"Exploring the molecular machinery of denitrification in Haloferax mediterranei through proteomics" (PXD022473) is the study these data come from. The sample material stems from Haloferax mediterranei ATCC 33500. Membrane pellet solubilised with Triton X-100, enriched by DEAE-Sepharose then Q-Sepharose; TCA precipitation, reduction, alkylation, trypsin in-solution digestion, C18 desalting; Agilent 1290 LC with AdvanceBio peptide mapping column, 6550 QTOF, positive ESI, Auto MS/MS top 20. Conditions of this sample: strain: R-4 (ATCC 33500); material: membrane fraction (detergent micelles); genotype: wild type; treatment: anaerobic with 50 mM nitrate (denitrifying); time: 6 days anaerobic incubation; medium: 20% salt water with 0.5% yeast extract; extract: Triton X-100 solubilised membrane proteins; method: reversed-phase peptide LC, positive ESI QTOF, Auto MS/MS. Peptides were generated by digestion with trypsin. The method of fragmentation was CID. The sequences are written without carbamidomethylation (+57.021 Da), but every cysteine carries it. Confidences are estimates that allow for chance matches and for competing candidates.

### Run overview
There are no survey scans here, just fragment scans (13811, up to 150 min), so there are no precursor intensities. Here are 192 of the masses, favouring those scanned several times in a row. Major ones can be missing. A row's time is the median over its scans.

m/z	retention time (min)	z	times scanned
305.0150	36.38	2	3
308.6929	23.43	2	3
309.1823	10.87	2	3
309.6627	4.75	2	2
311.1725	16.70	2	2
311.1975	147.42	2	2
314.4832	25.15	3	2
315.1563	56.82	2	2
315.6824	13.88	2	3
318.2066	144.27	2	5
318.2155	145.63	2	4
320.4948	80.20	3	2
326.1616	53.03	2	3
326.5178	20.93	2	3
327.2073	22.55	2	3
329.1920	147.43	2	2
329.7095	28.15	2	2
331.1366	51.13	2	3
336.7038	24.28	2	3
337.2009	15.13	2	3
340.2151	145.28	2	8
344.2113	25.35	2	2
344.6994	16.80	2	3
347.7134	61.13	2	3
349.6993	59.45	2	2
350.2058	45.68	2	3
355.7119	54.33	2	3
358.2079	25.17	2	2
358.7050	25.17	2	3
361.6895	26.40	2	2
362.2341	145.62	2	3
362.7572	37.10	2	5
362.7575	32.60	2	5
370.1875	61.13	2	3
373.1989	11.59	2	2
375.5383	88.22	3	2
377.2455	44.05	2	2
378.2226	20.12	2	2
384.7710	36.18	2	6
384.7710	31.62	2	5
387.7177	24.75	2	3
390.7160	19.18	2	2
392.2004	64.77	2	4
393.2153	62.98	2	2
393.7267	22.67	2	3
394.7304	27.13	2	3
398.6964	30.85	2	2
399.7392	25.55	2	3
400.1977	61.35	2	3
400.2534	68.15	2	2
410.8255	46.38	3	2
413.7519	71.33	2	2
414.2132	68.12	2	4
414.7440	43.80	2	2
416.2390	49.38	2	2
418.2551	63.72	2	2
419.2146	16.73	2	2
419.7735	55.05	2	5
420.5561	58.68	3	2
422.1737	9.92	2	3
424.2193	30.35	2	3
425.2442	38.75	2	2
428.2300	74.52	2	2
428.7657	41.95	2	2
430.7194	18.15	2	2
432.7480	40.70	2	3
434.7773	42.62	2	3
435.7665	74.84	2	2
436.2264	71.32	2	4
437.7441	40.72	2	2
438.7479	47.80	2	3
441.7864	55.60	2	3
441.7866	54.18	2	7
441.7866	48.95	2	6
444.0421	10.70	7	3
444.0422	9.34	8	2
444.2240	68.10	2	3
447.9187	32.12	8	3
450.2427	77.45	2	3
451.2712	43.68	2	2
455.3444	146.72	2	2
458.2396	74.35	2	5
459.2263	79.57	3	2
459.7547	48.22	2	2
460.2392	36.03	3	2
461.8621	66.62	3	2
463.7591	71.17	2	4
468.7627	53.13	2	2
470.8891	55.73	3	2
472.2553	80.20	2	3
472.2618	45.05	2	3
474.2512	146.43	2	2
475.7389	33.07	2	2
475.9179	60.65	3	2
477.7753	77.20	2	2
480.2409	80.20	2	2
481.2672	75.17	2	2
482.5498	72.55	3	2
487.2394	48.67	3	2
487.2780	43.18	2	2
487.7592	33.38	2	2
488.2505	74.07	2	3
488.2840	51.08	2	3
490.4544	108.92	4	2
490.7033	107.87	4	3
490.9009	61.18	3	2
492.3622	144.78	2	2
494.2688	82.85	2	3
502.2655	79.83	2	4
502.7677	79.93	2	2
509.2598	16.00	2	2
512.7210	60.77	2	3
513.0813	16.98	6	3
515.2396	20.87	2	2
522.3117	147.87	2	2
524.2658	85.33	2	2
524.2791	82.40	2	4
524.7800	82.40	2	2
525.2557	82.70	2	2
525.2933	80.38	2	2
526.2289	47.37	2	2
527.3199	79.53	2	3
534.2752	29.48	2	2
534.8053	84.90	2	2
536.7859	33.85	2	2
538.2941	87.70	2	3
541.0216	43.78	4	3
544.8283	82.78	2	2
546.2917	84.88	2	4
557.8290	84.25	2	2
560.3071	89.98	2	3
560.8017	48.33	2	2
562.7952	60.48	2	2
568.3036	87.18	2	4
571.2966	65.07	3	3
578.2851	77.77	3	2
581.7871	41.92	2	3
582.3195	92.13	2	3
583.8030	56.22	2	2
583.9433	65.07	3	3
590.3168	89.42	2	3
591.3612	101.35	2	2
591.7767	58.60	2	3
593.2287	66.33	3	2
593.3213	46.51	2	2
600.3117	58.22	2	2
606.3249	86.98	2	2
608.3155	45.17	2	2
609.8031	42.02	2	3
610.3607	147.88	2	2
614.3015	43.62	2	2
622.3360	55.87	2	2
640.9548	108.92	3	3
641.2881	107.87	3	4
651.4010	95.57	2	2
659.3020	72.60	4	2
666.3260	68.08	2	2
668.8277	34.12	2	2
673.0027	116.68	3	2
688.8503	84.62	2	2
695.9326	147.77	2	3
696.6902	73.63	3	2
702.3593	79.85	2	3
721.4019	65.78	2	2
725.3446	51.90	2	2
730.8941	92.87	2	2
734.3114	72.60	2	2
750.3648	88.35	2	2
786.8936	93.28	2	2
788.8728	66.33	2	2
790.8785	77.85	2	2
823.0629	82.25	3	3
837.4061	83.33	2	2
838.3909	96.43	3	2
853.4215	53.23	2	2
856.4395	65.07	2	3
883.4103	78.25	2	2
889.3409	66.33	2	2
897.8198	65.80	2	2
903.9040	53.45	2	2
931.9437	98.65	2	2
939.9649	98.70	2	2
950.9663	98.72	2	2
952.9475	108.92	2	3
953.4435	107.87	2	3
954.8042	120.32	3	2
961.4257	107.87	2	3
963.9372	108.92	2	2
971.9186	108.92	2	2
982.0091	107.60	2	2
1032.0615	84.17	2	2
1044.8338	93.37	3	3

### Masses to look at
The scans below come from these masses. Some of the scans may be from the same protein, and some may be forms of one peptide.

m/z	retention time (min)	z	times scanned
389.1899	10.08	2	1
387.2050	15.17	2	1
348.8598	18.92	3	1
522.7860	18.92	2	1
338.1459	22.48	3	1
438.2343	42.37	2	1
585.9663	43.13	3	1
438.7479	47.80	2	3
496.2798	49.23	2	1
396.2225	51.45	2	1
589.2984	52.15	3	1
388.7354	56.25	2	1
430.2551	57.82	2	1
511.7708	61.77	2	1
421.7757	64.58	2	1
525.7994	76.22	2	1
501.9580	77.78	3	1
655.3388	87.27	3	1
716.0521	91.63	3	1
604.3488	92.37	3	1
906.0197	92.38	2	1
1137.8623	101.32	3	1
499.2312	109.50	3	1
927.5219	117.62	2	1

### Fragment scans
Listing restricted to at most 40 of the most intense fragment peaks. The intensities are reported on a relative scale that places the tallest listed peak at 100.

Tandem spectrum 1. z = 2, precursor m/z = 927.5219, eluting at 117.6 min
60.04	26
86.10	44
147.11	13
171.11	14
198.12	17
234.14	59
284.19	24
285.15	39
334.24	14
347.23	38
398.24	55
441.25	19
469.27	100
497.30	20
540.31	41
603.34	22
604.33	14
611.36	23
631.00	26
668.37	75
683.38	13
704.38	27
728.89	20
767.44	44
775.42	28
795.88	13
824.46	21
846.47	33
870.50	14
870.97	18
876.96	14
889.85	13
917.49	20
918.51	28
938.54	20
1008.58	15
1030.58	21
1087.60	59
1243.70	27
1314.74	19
Candidate peptides:
* [+43.0058]-AIGLAAAGVGLAAATNAALSK - 0.90
Protein: Alpha/beta hydrolase (mhpC, I3R2R5)
Annotated peaks:
60.04	26	n/a
86.10	44	imm(L/I)
147.11	13	y1
171.11	14	int(IG)
198.12	17	n/a
234.14	59	y2
284.19	24	int(IGL)
285.15	39	b3
334.24	14	n/a
347.23	38	y3
398.24	55	b4
441.25	19	n/a
469.27	100	b5
497.30	20	n/a
540.31	41	b6
603.34	22	y6
604.33	14	n/a
611.36	23	b7
631.00	26	n/a
668.37	75	b8
683.38	13	n/a
704.38	27	y7
728.89	20	n/a
767.44	44	b9
775.42	28	y8
795.88	13	n/a
824.46	21	b10
846.47	33	y9
870.50	14	y20^2+
870.97	18	n/a
876.96	14	n/a
889.85	13	n/a
917.49	20	y10
918.51	28	precursor-H2O^2+
938.54	20	n/a
1008.58	15	b12
1030.58	21	y11
1087.60	59	y12
1243.70	27	y14
1314.74	19	y15

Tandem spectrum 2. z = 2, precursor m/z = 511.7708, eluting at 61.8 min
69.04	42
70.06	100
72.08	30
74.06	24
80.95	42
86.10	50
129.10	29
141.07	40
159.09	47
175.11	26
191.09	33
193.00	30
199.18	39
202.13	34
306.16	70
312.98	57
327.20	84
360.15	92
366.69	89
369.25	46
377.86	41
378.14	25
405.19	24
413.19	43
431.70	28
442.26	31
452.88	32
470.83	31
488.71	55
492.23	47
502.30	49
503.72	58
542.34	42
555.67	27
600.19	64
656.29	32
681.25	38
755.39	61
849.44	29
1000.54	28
Candidate peptides: unknown

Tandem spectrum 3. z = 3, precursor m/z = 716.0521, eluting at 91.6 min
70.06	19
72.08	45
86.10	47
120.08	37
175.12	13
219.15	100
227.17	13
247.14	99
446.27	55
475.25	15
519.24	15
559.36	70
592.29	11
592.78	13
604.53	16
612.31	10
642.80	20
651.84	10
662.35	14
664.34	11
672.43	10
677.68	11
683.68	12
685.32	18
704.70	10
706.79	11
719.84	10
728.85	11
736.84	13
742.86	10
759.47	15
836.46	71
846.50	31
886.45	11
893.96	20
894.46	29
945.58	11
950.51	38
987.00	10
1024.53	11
Candidate peptides:
* VFLDPERQESVSSLLGTLR - 0.99
Protein: Uncharacterized protein (HFX_1292, I3R444)
Annotated peaks:
70.06	19	imm(P)
72.08	45	imm(V)
86.10	47	imm(L/I)
120.08	37	imm(F)
175.12	13	y1
219.15	100	a2
227.17	13	int(LL)
247.14	99	b2
446.27	55	y4
475.25	15	b4
519.24	15	n/a
559.36	70	y5
592.29	11	b10-H2O^2+
592.78	13	b10-NH3^2+
604.53	16	n/a
612.31	10	n/a
642.80	20	n/a
651.84	10	n/a
662.35	14	n/a
664.34	11	n/a
672.43	10	y6
677.68	11	n/a
683.68	12	n/a
685.32	18	n/a
704.70	10	n/a
706.79	11	n/a
719.84	10	n/a
728.85	11	b13-H2O^2+
736.84	13	n/a
742.86	10	n/a
759.47	15	y7
836.46	71	y15^2+
846.50	31	y8
886.45	11	n/a
893.96	20	y16^2+
894.46	29	y16^2+ 13C
945.58	11	y9
950.51	38	y17^2+
987.00	10	n/a
1024.53	11	n/a

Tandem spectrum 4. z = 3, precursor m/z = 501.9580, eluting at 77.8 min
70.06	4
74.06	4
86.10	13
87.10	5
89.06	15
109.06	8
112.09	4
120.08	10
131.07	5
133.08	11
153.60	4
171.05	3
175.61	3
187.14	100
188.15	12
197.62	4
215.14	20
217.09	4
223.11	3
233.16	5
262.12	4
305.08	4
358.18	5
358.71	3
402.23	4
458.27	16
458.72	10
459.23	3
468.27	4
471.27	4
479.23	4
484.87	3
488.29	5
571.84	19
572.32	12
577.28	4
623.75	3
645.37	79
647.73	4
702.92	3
Candidate peptides:
* TLFNLISSRPSIR - 0.90
Protein: Alpha/beta hydrolase (mhpC, I3R2R5)
Annotated peaks:
70.06	4	imm(P)
74.06	4	n/a
86.10	13	imm(L/I)
87.10	5	n/a
89.06	15	n/a
109.06	8	n/a
112.09	4	imm(R-NH3)
120.08	10	imm(F)
131.07	5	n/a
133.08	11	n/a
153.60	4	n/a
171.05	3	n/a
175.61	3	n/a
187.14	100	a2
188.15	12	n/a
197.62	4	n/a
215.14	20	b2
217.09	4	n/a
223.11	3	n/a
233.16	5	n/a
262.12	4	int(FN)
305.08	4	n/a
358.18	5	n/a
358.71	3	n/a
402.23	4	n/a
458.27	16	y8^2+
458.72	10	n/a
459.23	3	b4-NH3
468.27	4	n/a
471.27	4	n/a
479.23	4	n/a
484.87	3	n/a
488.29	5	int(LFNL)
571.84	19	y10^2+
572.32	12	n/a
577.28	4	n/a
623.75	3	n/a
645.37	79	y11^2+
647.73	4	n/a
702.92	3	n/a

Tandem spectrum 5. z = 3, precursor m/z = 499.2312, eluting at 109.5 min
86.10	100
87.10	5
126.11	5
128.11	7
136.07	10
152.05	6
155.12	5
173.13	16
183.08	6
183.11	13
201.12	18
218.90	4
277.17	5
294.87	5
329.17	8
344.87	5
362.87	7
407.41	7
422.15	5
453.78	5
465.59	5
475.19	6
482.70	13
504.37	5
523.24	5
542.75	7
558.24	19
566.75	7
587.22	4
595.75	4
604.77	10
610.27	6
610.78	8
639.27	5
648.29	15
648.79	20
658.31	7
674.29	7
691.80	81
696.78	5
Candidate peptides: unidentified

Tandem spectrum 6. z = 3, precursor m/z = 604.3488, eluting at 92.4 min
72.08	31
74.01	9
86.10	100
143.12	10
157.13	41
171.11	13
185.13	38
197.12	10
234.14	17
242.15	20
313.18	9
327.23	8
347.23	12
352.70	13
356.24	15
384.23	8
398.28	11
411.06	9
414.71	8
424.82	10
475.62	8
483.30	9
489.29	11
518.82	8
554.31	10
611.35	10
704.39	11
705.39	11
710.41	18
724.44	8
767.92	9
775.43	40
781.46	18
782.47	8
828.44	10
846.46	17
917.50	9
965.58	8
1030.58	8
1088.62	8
Against scan 1, this peptide measures about 43.00 Da lighter. The peaks in common include scan 1's y2, y3, y7, y8, y9, y10 and y11. Shifted by that mass: scan 1's b3 to 242.15, b9 to 724.44, b10 to 781.46, b12 to 965.58.
Candidate peptides:
* AIGLAAAGVGLAAATNAALSK - 0.99
Protein: Alpha/beta hydrolase (mhpC, I3R2R5)
Annotated peaks:
72.08	31	imm(V)
74.01	9	n/a
86.10	100	imm(L/I)
143.12	10	int(IG-CO)
157.13	41	a2
171.11	13	int(IG)
185.13	38	b2
197.12	10	n/a
234.14	17	y2
242.15	20	b3
313.18	9	n/a
327.23	8	n/a
347.23	12	y3
352.70	13	y7^2+
356.24	15	n/a
384.23	8	n/a
398.28	11	n/a
411.06	9	n/a
414.71	8	n/a
424.82	10	n/a
475.62	8	n/a
483.30	9	n/a
489.29	11	y5
518.82	8	n/a
554.31	10	n/a
611.35	10	n/a
704.39	11	y7
705.39	11	n/a
710.41	18	n/a
724.44	8	b9
767.92	9	n/a
775.43	40	y8
781.46	18	b10
782.47	8	n/a
828.44	10	y9-H2O
846.46	17	y9
917.50	9	y10
965.58	8	b12
1030.58	8	y11
1088.62	8	n/a

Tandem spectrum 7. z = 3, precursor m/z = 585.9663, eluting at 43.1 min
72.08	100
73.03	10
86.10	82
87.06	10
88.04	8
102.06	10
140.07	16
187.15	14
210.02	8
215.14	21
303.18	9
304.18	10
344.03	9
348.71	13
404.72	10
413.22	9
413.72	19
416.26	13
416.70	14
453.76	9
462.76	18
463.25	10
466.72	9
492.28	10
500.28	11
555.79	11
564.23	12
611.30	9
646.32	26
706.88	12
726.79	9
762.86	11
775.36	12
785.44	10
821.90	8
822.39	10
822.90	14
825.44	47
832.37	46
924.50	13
Candidate peptides:
* LTERPVEVGEDDLQR - 0.99
Protein: Alkylhydroperoxidase (HFX_1239, I3R3Z2)
Annotated peaks:
72.08	100	imm(V)
73.03	10	n/a
86.10	82	imm(L/I)
87.06	10	n/a
88.04	8	imm(D)
102.06	10	n/a
140.07	16	n/a
187.15	14	a2
210.02	8	n/a
215.14	21	b2
303.18	9	y2
304.18	10	n/a
344.03	9	n/a
348.71	13	b6^2+
404.72	10	b7-NH3^2+
413.22	9	b7^2+
413.72	19	n/a
416.26	13	y3
416.70	14	y7^2+
453.76	9	b8-H2O^2+
462.76	18	b8^2+
463.25	10	n/a
466.72	9	n/a
492.28	10	n/a
500.28	11	b4
555.79	11	b10^2+
564.23	12	n/a
611.30	9	int(PVEVGE)
646.32	26	y5
706.88	12	n/a
726.79	9	n/a
762.86	11	y13-NH3^2+
775.36	12	y6
785.44	10	n/a
821.90	8	y14^2+
822.39	10	n/a
822.90	14	n/a
825.44	47	b7
832.37	46	y7
924.50	13	b8

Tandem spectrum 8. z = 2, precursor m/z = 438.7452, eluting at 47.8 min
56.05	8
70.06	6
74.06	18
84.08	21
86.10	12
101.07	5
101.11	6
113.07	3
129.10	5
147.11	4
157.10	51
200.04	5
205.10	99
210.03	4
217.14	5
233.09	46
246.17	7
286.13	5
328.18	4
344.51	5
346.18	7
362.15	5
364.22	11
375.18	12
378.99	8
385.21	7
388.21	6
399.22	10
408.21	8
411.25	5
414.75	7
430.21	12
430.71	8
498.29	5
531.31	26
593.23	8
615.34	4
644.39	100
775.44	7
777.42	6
Candidate peptides:
* TMLDVAVK - 0.95
Protein: Alkylhydroperoxidase (HFX_1239, I3R3Z2)
Annotated peaks:
56.05	8	n/a
70.06	6	n/a
74.06	18	a1
84.08	21	imm(K-NH3)
86.10	12	imm(L/I)
101.07	5	n/a
101.11	6	imm(K)
113.07	3	n/a
129.10	5	y1-H2O
147.11	4	y1
157.10	51	n/a
200.04	5	n/a
205.10	99	a2
210.03	4	n/a
217.14	5	n/a
233.09	46	b2
246.17	7	n/a
286.13	5	n/a
328.18	4	n/a
344.51	5	n/a
346.18	7	b3
362.15	5	n/a
364.22	11	n/a
375.18	12	n/a
378.99	8	n/a
385.21	7	int(DVAV)
388.21	6	y7^2+
399.22	10	int(LDVA)
408.21	8	n/a
411.25	5	n/a
414.75	7	n/a
430.21	12	n/a
430.71	8	n/a
498.29	5	n/a
531.31	26	y5
593.23	8	n/a
615.34	4	n/a
644.39	100	y6
775.44	7	y7
777.42	6	n/a

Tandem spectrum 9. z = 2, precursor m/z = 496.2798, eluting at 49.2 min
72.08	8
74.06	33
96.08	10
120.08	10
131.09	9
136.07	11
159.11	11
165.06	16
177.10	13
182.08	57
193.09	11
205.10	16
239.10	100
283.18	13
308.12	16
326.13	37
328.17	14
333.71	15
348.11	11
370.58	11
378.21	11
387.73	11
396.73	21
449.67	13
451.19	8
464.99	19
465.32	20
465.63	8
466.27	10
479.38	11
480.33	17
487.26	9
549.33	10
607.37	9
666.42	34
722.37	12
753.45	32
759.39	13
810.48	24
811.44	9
Candidate peptides:
* IRPISVSGY - 0.98
Protein: Methylmalonyl-CoA mutase (sbm, I3R2X8)
Annotated peaks:
72.08	8	imm(V)
74.06	33	n/a
96.08	10	n/a
120.08	10	n/a
131.09	9	n/a
136.07	11	n/a
159.11	11	n/a
165.06	16	n/a
177.10	13	n/a
182.08	57	y1
193.09	11	n/a
205.10	16	n/a
239.10	100	y2
283.18	13	n/a
308.12	16	y3-H2O
326.13	37	y3
328.17	14	n/a
333.71	15	b6^2+
348.11	11	n/a
370.58	11	n/a
378.21	11	n/a
387.73	11	n/a
396.73	21	b8-H2O^2+
449.67	13	n/a
451.19	8	n/a
464.99	19	n/a
465.32	20	n/a
465.63	8	n/a
466.27	10	n/a
479.38	11	n/a
480.33	17	b4
487.26	9	n/a
549.33	10	n/a
607.37	9	n/a
666.42	34	b6
722.37	12	y7
753.45	32	b7
759.39	13	n/a
810.48	24	b8
811.44	9	n/a

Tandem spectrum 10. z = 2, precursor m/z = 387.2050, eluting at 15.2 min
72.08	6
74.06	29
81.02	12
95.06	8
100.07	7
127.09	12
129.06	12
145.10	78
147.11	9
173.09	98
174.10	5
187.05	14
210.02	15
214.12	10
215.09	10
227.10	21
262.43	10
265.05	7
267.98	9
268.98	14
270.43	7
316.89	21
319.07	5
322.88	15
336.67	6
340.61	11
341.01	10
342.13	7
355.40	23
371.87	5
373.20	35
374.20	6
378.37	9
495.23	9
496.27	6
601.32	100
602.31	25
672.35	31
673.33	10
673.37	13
Candidate peptides:
* TADIPEK - 0.85
Protein: Alkylhydroperoxidase (HFX_1239, I3R3Z2)
Annotated peaks:
72.08	6	n/a
74.06	29	a1
81.02	12	n/a
95.06	8	n/a
100.07	7	n/a
127.09	12	n/a
129.06	12	n/a
145.10	78	a2
147.11	9	y1
173.09	98	b2
174.10	5	n/a
187.05	14	n/a
210.02	15	n/a
214.12	10	n/a
215.09	10	n/a
227.10	21	int(PE)
262.43	10	n/a
265.05	7	n/a
267.98	9	n/a
268.98	14	n/a
270.43	7	n/a
316.89	21	n/a
319.07	5	n/a
322.88	15	n/a
336.67	6	y6^2+
340.61	11	n/a
341.01	10	n/a
342.13	7	n/a
355.40	23	n/a
371.87	5	n/a
373.20	35	y3
374.20	6	n/a
378.37	9	n/a
495.23	9	n/a
496.27	6	n/a
601.32	100	y5
602.31	25	n/a
672.35	31	y6
673.33	10	n/a
673.37	13	n/a

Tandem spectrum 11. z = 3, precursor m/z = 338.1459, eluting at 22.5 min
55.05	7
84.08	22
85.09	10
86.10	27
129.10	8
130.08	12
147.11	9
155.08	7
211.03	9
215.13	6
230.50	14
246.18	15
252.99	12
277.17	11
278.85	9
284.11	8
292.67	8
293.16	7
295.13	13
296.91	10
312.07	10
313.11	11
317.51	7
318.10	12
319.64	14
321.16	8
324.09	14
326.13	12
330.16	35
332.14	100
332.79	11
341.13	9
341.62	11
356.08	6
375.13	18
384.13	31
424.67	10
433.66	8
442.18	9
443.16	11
Candidate peptides: no reliable match

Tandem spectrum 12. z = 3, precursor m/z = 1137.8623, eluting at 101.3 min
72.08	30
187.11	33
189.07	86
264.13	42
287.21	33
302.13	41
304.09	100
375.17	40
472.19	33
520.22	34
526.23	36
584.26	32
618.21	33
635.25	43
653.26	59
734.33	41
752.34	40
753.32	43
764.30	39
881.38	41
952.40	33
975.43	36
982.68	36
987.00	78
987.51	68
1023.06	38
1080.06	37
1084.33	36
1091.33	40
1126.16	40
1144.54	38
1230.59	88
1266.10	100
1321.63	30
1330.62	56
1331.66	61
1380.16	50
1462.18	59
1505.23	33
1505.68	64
Candidate peptides:
* GMDVSYVEAGDEDAPTLVFLHGINAAGSSGEFR - 0.90
Protein: Alpha/beta hydrolase (mhpC, I3R2R5)
Annotated peaks:
72.08	30	imm(V)
187.11	33	n/a
189.07	86	b2
264.13	42	n/a
287.21	33	n/a
302.13	41	int(DVS)
304.09	100	b3
375.17	40	n/a
472.19	33	b5-H2O
520.22	34	n/a
526.23	36	n/a
584.26	32	n/a
618.21	33	n/a
635.25	43	b6-H2O
653.26	59	b6
734.33	41	b7-H2O
752.34	40	b7
753.32	43	n/a
764.30	39	n/a
881.38	41	b8
952.40	33	b9
975.43	36	n/a
982.68	36	n/a
987.00	78	y19^2+
987.51	68	n/a
1023.06	38	n/a
1080.06	37	y21^2+
1084.33	36	n/a
1091.33	40	n/a
1126.16	40	n/a
1144.54	38	n/a
1230.59	88	y24^2+
1266.10	100	b24^2+
1321.63	30	y26-H2O^2+
1330.62	56	y26^2+
1331.66	61	n/a
1380.16	50	y27^2+
1462.18	59	n/a
1505.23	33	y29^2+
1505.68	64	n/a

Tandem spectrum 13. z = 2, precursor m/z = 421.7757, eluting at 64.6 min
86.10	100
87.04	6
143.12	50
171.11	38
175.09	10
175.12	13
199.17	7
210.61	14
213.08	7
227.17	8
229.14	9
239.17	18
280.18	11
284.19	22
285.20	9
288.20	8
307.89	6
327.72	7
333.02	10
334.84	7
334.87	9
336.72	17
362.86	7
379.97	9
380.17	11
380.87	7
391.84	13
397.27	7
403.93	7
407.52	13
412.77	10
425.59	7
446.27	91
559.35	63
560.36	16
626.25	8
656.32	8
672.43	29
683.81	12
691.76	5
Candidate peptides:
* GLLISAIR - 0.70
Annotated peaks:
86.10	100	imm(L/I)
87.04	6	n/a
143.12	50	a2
171.11	38	b2
175.09	10	n/a
175.12	13	y1
199.17	7	n/a
210.61	14	n/a
213.08	7	n/a
227.17	8	n/a
229.14	9	n/a
239.17	18	n/a
280.18	11	y5^2+
284.19	22	b3
285.20	9	n/a
288.20	8	y2
307.89	6	n/a
327.72	7	n/a
333.02	10	n/a
334.84	7	n/a
334.87	9	n/a
336.72	17	y6^2+
362.86	7	n/a
379.97	9	n/a
380.17	11	n/a
380.87	7	n/a
391.84	13	n/a
397.27	7	n/a
403.93	7	n/a
407.52	13	n/a
412.77	10	n/a
425.59	7	n/a
446.27	91	n/a
559.35	63	y5
560.36	16	n/a
626.25	8	n/a
656.32	8	n/a
672.43	29	y6
683.81	12	n/a
691.76	5	n/a

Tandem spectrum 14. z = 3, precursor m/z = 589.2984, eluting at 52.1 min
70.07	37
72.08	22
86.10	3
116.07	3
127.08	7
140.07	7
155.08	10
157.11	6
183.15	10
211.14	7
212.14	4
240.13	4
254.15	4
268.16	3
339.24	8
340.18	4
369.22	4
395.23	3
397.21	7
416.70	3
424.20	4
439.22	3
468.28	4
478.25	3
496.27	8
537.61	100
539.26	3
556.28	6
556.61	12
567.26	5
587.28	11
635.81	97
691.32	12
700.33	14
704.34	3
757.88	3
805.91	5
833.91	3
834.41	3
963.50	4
Candidate peptides:
* VGPLEPPLSGDHQTYR - 0.90
Protein: Alpha/beta hydrolase (mhpC, I3R2R5)
Annotated peaks:
70.07	37	imm(P)
72.08	22	imm(V)
86.10	3	imm(L/I)
116.07	3	n/a
127.08	7	n/a
140.07	7	n/a
155.08	10	n/a
157.11	6	y1-H2O
183.15	10	n/a
211.14	7	n/a
212.14	4	n/a
240.13	4	n/a
254.15	4	b3
268.16	3	int(GPL)
339.24	8	n/a
340.18	4	n/a
369.22	4	n/a
395.23	3	int(PPLS)
397.21	7	int(GPLE)
416.70	3	n/a
424.20	4	n/a
439.22	3	y3
468.28	4	a5
478.25	3	n/a
496.27	8	b5
537.61	100	n/a
539.26	3	n/a
556.28	6	n/a
556.61	12	n/a
567.26	5	n/a
587.28	11	y10^2+
635.81	97	y11^2+
691.32	12	y12-H2O^2+
700.33	14	y12^2+
704.34	3	y5
757.88	3	n/a
805.91	5	n/a
833.91	3	y15^2+
834.41	3	y15^2+ 13C
963.50	4	n/a

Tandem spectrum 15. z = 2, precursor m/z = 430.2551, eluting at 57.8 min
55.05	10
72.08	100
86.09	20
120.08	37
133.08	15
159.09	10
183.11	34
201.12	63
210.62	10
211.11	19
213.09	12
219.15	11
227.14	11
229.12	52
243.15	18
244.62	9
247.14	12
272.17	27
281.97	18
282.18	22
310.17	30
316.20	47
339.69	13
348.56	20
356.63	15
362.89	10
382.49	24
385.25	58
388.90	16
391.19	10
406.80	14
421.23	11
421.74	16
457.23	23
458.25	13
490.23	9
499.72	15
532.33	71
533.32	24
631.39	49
Candidate peptides:
* EVVFLPR - 0.90
Protein: Purine nucleoside phosphorylase (pnp, I3R2B5)
Annotated peaks:
55.05	10	n/a
72.08	100	imm(V)
86.09	20	imm(L/I)
120.08	37	imm(F)
133.08	15	n/a
159.09	10	n/a
183.11	34	n/a
201.12	63	a2
210.62	10	n/a
211.11	19	b2-H2O
213.09	12	n/a
219.15	11	n/a
227.14	11	n/a
229.12	52	b2
243.15	18	n/a
244.62	9	n/a
247.14	12	n/a
272.17	27	y2
281.97	18	n/a
282.18	22	n/a
310.17	30	n/a
316.20	47	y5^2+
339.69	13	n/a
348.56	20	n/a
356.63	15	n/a
362.89	10	n/a
382.49	24	n/a
385.25	58	y3
388.90	16	n/a
391.19	10	n/a
406.80	14	n/a
421.23	11	n/a
421.74	16	precursor-NH3^2+
457.23	23	b4-H2O
458.25	13	n/a
490.23	9	n/a
499.72	15	n/a
532.33	71	y4
533.32	24	n/a
631.39	49	y5

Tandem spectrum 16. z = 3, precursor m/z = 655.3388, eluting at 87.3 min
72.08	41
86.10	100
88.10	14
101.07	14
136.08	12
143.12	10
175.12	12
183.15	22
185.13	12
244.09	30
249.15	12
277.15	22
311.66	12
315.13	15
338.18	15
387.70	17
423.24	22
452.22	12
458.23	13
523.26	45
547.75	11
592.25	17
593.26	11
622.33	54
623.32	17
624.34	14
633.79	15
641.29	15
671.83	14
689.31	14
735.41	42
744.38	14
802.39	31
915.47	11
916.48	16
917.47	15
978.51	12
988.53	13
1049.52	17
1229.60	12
Candidate peptides:
* IYAEDPLLADQLVANYR - 0.99
Protein: Alkylhydroperoxidase (HFX_1239, I3R3Z2)
Annotated peaks:
72.08	41	imm(V)
86.10	100	imm(L/I)
88.10	14	n/a
101.07	14	imm(Q)
136.08	12	imm(Y)
143.12	10	n/a
175.12	12	y1
183.15	22	n/a
185.13	12	int(LA)
244.09	30	int(DQ)
249.15	12	a2
277.15	22	b2
311.66	12	n/a
315.13	15	int(ADQ)
338.18	15	y2
387.70	17	n/a
423.24	22	n/a
452.22	12	y3
458.23	13	n/a
523.26	45	y4
547.75	11	n/a
592.25	17	b5
593.26	11	n/a
622.33	54	y5
623.32	17	n/a
624.34	14	n/a
633.79	15	n/a
641.29	15	n/a
671.83	14	n/a
689.31	14	b6
735.41	42	y6
744.38	14	y13^2+
802.39	31	b7
915.47	11	b8
916.48	16	n/a
917.47	15	n/a
978.51	12	y8
988.53	13	n/a
1049.52	17	y9
1229.60	12	b11

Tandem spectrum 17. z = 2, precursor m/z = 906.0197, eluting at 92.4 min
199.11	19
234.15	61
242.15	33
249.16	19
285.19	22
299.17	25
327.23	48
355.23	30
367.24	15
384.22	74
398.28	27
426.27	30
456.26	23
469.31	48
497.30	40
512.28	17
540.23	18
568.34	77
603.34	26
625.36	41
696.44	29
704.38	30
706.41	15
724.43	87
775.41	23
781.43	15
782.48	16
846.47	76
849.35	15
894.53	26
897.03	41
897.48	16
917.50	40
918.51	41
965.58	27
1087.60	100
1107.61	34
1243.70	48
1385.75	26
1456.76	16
Same neutral mass as scan 6, at another charge and at about the same time. Recurring here: that scan's b3, b9, b12, y2, y7, y8, y9 and y10.
Candidate peptides:
* AIGLAAAGVGLAAATNAALSK - 0.99
Protein: Alpha/beta hydrolase (mhpC, I3R2R5)
Annotated peaks:
199.11	19	n/a
234.15	61	y2
242.15	33	b3
249.16	19	n/a
285.19	22	n/a
299.17	25	n/a
327.23	48	n/a
355.23	30	b4
367.24	15	n/a
384.22	74	n/a
398.28	27	n/a
426.27	30	b5
456.26	23	n/a
469.31	48	a6
497.30	40	b6
512.28	17	n/a
540.23	18	n/a
568.34	77	b7
603.34	26	y6
625.36	41	b8
696.44	29	a9
704.38	30	y7
706.41	15	b9-H2O
724.43	87	b9
775.41	23	y8
781.43	15	n/a
782.48	16	n/a
846.47	76	y9
849.35	15	n/a
894.53	26	b11
897.03	41	precursor-H2O^2+
897.48	16	n/a
917.50	40	y10
918.51	41	n/a
965.58	27	b12
1087.60	100	y12
1107.61	34	n/a
1243.70	48	y14
1385.75	26	y16
1456.76	16	n/a

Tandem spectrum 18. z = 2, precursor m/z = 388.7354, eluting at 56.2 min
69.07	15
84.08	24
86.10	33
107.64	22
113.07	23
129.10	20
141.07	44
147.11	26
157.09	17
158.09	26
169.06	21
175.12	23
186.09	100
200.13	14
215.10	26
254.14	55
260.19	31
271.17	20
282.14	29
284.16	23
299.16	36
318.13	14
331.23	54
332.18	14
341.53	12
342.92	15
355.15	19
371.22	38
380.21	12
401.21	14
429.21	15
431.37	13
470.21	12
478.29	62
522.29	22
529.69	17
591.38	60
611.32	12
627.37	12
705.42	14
Candidate peptides:
* ANIFALK - 0.90
Protein: Purine nucleoside phosphorylase (pnp, I3R2B5)
Annotated peaks:
69.07	15	n/a
84.08	24	n/a
86.10	33	imm(L/I)
107.64	22	n/a
113.07	23	n/a
129.10	20	n/a
141.07	44	n/a
147.11	26	y1
157.09	17	n/a
158.09	26	a2
169.06	21	b2-NH3
175.12	23	n/a
186.09	100	b2
200.13	14	n/a
215.10	26	n/a
254.14	55	n/a
260.19	31	y2
271.17	20	a3
282.14	29	b3-NH3
284.16	23	n/a
299.16	36	n/a
318.13	14	n/a
331.23	54	y3
332.18	14	n/a
341.53	12	n/a
342.92	15	n/a
355.15	19	n/a
371.22	38	n/a
380.21	12	n/a
401.21	14	n/a
429.21	15	b4-NH3
431.37	13	n/a
470.21	12	n/a
478.29	62	y4
522.29	22	n/a
529.69	17	n/a
591.38	60	y5
611.32	12	n/a
627.37	12	n/a
705.42	14	y6

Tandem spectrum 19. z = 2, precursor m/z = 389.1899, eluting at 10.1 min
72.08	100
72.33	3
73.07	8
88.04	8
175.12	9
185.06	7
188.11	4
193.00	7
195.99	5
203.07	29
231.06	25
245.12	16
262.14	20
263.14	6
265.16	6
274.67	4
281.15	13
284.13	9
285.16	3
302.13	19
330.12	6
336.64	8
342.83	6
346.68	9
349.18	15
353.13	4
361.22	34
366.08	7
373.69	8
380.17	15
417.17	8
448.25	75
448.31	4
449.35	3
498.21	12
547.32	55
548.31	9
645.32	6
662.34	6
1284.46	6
Candidate peptides:
* DDVSVSR - 0.99
Protein: Alpha/beta hydrolase (mhpC, I3R2R5)
Annotated peaks:
72.08	100	imm(V)
72.33	3	n/a
73.07	8	n/a
88.04	8	a1
175.12	9	y1
185.06	7	n/a
188.11	4	n/a
193.00	7	n/a
195.99	5	n/a
203.07	29	a2
231.06	25	b2
245.12	16	y2-NH3
262.14	20	n/a
263.14	6	n/a
265.16	6	y5-H2O^2+
274.67	4	n/a
281.15	13	n/a
284.13	9	n/a
285.16	3	n/a
302.13	19	a3
330.12	6	n/a
336.64	8	n/a
342.83	6	n/a
346.68	9	n/a
349.18	15	n/a
353.13	4	n/a
361.22	34	y3
366.08	7	n/a
373.69	8	n/a
380.17	15	n/a
417.17	8	b4
448.25	75	y4
448.31	4	n/a
449.35	3	n/a
498.21	12	b5-H2O
547.32	55	y5
548.31	9	n/a
645.32	6	y6-NH3
662.34	6	y6
1284.46	6	n/a

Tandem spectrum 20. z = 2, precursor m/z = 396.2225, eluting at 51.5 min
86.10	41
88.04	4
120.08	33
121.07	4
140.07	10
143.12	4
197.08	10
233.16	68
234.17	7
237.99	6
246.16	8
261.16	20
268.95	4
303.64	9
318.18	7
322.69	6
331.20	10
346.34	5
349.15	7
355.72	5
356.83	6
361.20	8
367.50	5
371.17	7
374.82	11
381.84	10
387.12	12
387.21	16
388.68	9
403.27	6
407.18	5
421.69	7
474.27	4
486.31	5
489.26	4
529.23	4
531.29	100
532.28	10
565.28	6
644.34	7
Candidate peptides:
* FLGIDAR - 0.85
Protein: (4Fe-4S)-binding protein (HFX_1784, I3R5H8)
Annotated peaks:
86.10	41	imm(L/I)
88.04	4	n/a
120.08	33	imm(F)
121.07	4	n/a
140.07	10	n/a
143.12	4	n/a
197.08	10	n/a
233.16	68	a2
234.17	7	n/a
237.99	6	n/a
246.16	8	y2
261.16	20	b2
268.95	4	n/a
303.64	9	n/a
318.18	7	b3
322.69	6	y6^2+
331.20	10	n/a
346.34	5	n/a
349.15	7	n/a
355.72	5	n/a
356.83	6	n/a
361.20	8	n/a
367.50	5	n/a
371.17	7	n/a
374.82	11	n/a
381.84	10	n/a
387.12	12	n/a
387.21	16	precursor-H2O^2+
388.68	9	n/a
403.27	6	n/a
407.18	5	n/a
421.69	7	n/a
474.27	4	y4
486.31	5	n/a
489.26	4	n/a
529.23	4	n/a
531.29	100	y5
532.28	10	n/a
565.28	6	n/a
644.34	7	n/a

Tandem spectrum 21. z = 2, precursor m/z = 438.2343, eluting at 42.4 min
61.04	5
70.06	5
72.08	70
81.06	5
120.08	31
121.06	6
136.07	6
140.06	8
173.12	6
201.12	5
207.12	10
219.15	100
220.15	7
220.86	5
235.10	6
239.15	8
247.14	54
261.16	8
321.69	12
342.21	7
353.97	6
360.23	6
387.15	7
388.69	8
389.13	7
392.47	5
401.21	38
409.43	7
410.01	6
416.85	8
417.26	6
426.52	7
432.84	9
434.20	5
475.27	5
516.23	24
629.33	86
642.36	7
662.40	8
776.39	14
Candidate peptides:
* VFLDPER - 0.95
Protein: Uncharacterized protein (HFX_1292, I3R444)
Annotated peaks:
61.04	5	n/a
70.06	5	n/a
72.08	70	imm(V)
81.06	5	n/a
120.08	31	imm(F)
121.06	6	n/a
136.07	6	n/a
140.06	8	n/a
173.12	6	n/a
201.12	5	n/a
207.12	10	n/a
219.15	100	a2
220.15	7	n/a
220.86	5	n/a
235.10	6	n/a
239.15	8	n/a
247.14	54	b2
261.16	8	int(FL)
321.69	12	n/a
342.21	7	b3-H2O
353.97	6	n/a
360.23	6	b3
387.15	7	n/a
388.69	8	y6^2+
389.13	7	n/a
392.47	5	n/a
401.21	38	y3
409.43	7	n/a
410.01	6	n/a
416.85	8	n/a
417.26	6	n/a
426.52	7	n/a
432.84	9	n/a
434.20	5	n/a
475.27	5	n/a
516.23	24	y4
629.33	86	y5
642.36	7	n/a
662.40	8	n/a
776.39	14	y6

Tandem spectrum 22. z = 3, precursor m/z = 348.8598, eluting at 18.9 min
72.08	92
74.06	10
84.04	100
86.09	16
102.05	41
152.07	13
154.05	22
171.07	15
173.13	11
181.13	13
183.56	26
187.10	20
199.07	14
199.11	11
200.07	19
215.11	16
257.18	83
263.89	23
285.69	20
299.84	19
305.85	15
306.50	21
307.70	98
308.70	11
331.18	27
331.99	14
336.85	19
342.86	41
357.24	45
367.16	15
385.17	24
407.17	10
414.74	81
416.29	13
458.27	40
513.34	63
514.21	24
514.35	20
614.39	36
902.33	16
Candidate peptides:
* ESDVTPLKR - 0.99
Protein: Alpha/beta hydrolase (mhpC, I3R2R5)
Annotated peaks:
72.08	92	imm(V)
74.06	10	imm(T)
84.04	100	imm(E-H2O)
86.09	16	imm(L/I)
102.05	41	a1
152.07	13	n/a
154.05	22	n/a
171.07	15	n/a
173.13	11	n/a
181.13	13	n/a
183.56	26	n/a
187.10	20	n/a
199.07	14	b2-H2O
199.11	11	n/a
200.07	19	n/a
215.11	16	n/a
257.18	83	y4^2+
263.89	23	n/a
285.69	20	n/a
299.84	19	n/a
305.85	15	y8^3+
306.50	21	n/a
307.70	98	y5^2+
308.70	11	n/a
331.18	27	n/a
331.99	14	n/a
336.85	19	n/a
342.86	41	precursor-H2O^3+
357.24	45	y6^2+
367.16	15	n/a
385.17	24	n/a
407.17	10	n/a
414.74	81	y7^2+
416.29	13	y3
458.27	40	y8^2+
513.34	63	y4
514.21	24	b5-H2O
514.35	20	n/a
614.39	36	y5
902.33	16	n/a

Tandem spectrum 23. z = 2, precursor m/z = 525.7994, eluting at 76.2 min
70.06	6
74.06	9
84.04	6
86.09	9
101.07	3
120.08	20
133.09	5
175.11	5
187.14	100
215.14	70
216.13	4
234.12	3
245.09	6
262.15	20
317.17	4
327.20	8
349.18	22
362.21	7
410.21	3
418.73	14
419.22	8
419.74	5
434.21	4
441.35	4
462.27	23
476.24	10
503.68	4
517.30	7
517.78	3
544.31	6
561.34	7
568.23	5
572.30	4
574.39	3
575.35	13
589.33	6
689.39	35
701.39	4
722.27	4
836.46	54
Candidate peptides:
* TLFNLISSR - 0.99
Protein: Alpha/beta hydrolase (mhpC, I3R2R5)
Annotated peaks:
70.06	6	n/a
74.06	9	a1
84.04	6	n/a
86.09	9	imm(L/I)
101.07	3	n/a
120.08	20	imm(F)
133.09	5	n/a
175.11	5	n/a
187.14	100	a2
215.14	70	b2
216.13	4	n/a
234.12	3	n/a
245.09	6	n/a
262.15	20	y2
317.17	4	n/a
327.20	8	n/a
349.18	22	y3
362.21	7	b3
410.21	3	y7-NH3^2+
418.73	14	y7^2+
419.22	8	n/a
419.74	5	n/a
434.21	4	n/a
441.35	4	n/a
462.27	23	y4
476.24	10	b4
503.68	4	n/a
517.30	7	precursor-NH3^2+
517.78	3	n/a
544.31	6	n/a
561.34	7	a5
568.23	5	n/a
572.30	4	b5-NH3
574.39	3	n/a
575.35	13	y5
589.33	6	b5
689.39	35	y6
701.39	4	n/a
722.27	4	n/a
836.46	54	y7

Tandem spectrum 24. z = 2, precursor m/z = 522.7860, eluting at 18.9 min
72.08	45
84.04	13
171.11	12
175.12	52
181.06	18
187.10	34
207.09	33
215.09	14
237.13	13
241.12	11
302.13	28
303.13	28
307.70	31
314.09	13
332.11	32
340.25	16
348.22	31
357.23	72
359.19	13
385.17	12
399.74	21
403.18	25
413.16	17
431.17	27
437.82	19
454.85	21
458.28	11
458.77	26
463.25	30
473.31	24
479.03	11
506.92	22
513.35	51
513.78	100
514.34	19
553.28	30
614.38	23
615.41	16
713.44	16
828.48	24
The same neutral mass as scan 22, in a different charge state and at about the same time. Recurring here: that scan's y4, y5^2+ and y6^2+.
Candidate peptides:
* ESDVTPLKR - 0.90
Protein: Alpha/beta hydrolase (mhpC, I3R2R5)
Annotated peaks:
72.08	45	imm(V)
84.04	13	imm(E-H2O)
171.11	12	n/a
175.12	52	y1
181.06	18	n/a
187.10	34	n/a
207.09	33	n/a
215.09	14	n/a
237.13	13	n/a
241.12	11	n/a
302.13	28	int(SDV)
303.13	28	n/a
307.70	31	y5^2+
314.09	13	b3-H2O
332.11	32	b3
340.25	16	n/a
348.22	31	n/a
357.23	72	y6^2+
359.19	13	n/a
385.17	12	n/a
399.74	21	n/a
403.18	25	a4
413.16	17	n/a
431.17	27	b4
437.82	19	n/a
454.85	21	n/a
458.28	11	n/a
458.77	26	n/a
463.25	30	n/a
473.31	24	n/a
479.03	11	n/a
506.92	22	n/a
513.35	51	y4
513.78	100	precursor-H2O^2+
514.34	19	n/a
553.28	30	n/a
614.38	23	n/a
615.41	16	n/a
713.44	16	n/a
828.48	24	n/a

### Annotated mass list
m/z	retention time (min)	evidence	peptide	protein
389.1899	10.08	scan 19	DDVSVSR	mhpC
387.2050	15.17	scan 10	TADIPEK	Alkylhydroperoxidase (I3R3Z2)
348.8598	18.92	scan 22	ESDVTPLKR	mhpC
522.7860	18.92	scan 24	ESDVTPLKR	mhpC
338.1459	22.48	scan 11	unassigned	-
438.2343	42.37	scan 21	VFLDPER	Uncharacterized protein (I3R444)
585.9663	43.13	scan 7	LTERPVEVGEDDLQR	Alkylhydroperoxidase (I3R3Z2)
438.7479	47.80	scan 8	TMLDVAVK	Alkylhydroperoxidase (I3R3Z2)
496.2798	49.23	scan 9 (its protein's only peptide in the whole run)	IRPISVSGY	sbm (rests on one peptide)
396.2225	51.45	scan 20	FLGIDAR	(4Fe-4S)-binding protein (I3R5H8)
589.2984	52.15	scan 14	VGPLEPPLSGDHQTYR	mhpC
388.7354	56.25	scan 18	ANIFALK	pnp
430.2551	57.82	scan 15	EVVFLPR	pnp
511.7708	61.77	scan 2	unassigned	-
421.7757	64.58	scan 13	GLLISAIR (uncertain)	-
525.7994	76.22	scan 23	TLFNLISSR	mhpC
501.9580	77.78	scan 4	TLFNLISSRPSIR	mhpC
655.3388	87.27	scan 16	IYAEDPLLADQLVANYR	Alkylhydroperoxidase (I3R3Z2)
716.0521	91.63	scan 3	VFLDPERQESVSSLLGTLR	Uncharacterized protein (I3R444)
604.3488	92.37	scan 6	AIGLAAAGVGLAAATNAALSK	mhpC
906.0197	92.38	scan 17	AIGLAAAGVGLAAATNAALSK	mhpC
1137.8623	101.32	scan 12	GMDVSYVEAGDEDAPTLVFLHGINAAGSSGEFR	mhpC
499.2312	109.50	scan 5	unassigned	-
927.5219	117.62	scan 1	[+43.0058]-AIGLAAAGVGLAAATNAALSK	mhpC

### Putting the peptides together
- Scans 1, 4, 6, 12, 14, 17, 19, 22, 23 and 24: 7 peptides of Alpha/beta hydrolase (mhpC, I3R2R5). These scans cover residues 6-26, 28-43, 46-78, 146-152, 182-194 and 261-269 of its 308 residues.
- Scans 3 and 21: 2 peptides of Uncharacterized protein (HFX_1292, I3R444). These scans cover residues 105-123 of its 173 residues.
- Scans 7, 8, 10 and 16: 4 peptides of Alkylhydroperoxidase (HFX_1239, I3R3Z2). These scans cover residues 96-119 and 122-144 of its 193 residues.
- Scans 15 and 18: 2 peptides of Purine nucleoside phosphorylase (pnp, I3R2B5). These scans cover residues 47-53 and 69-75 of its 286 residues.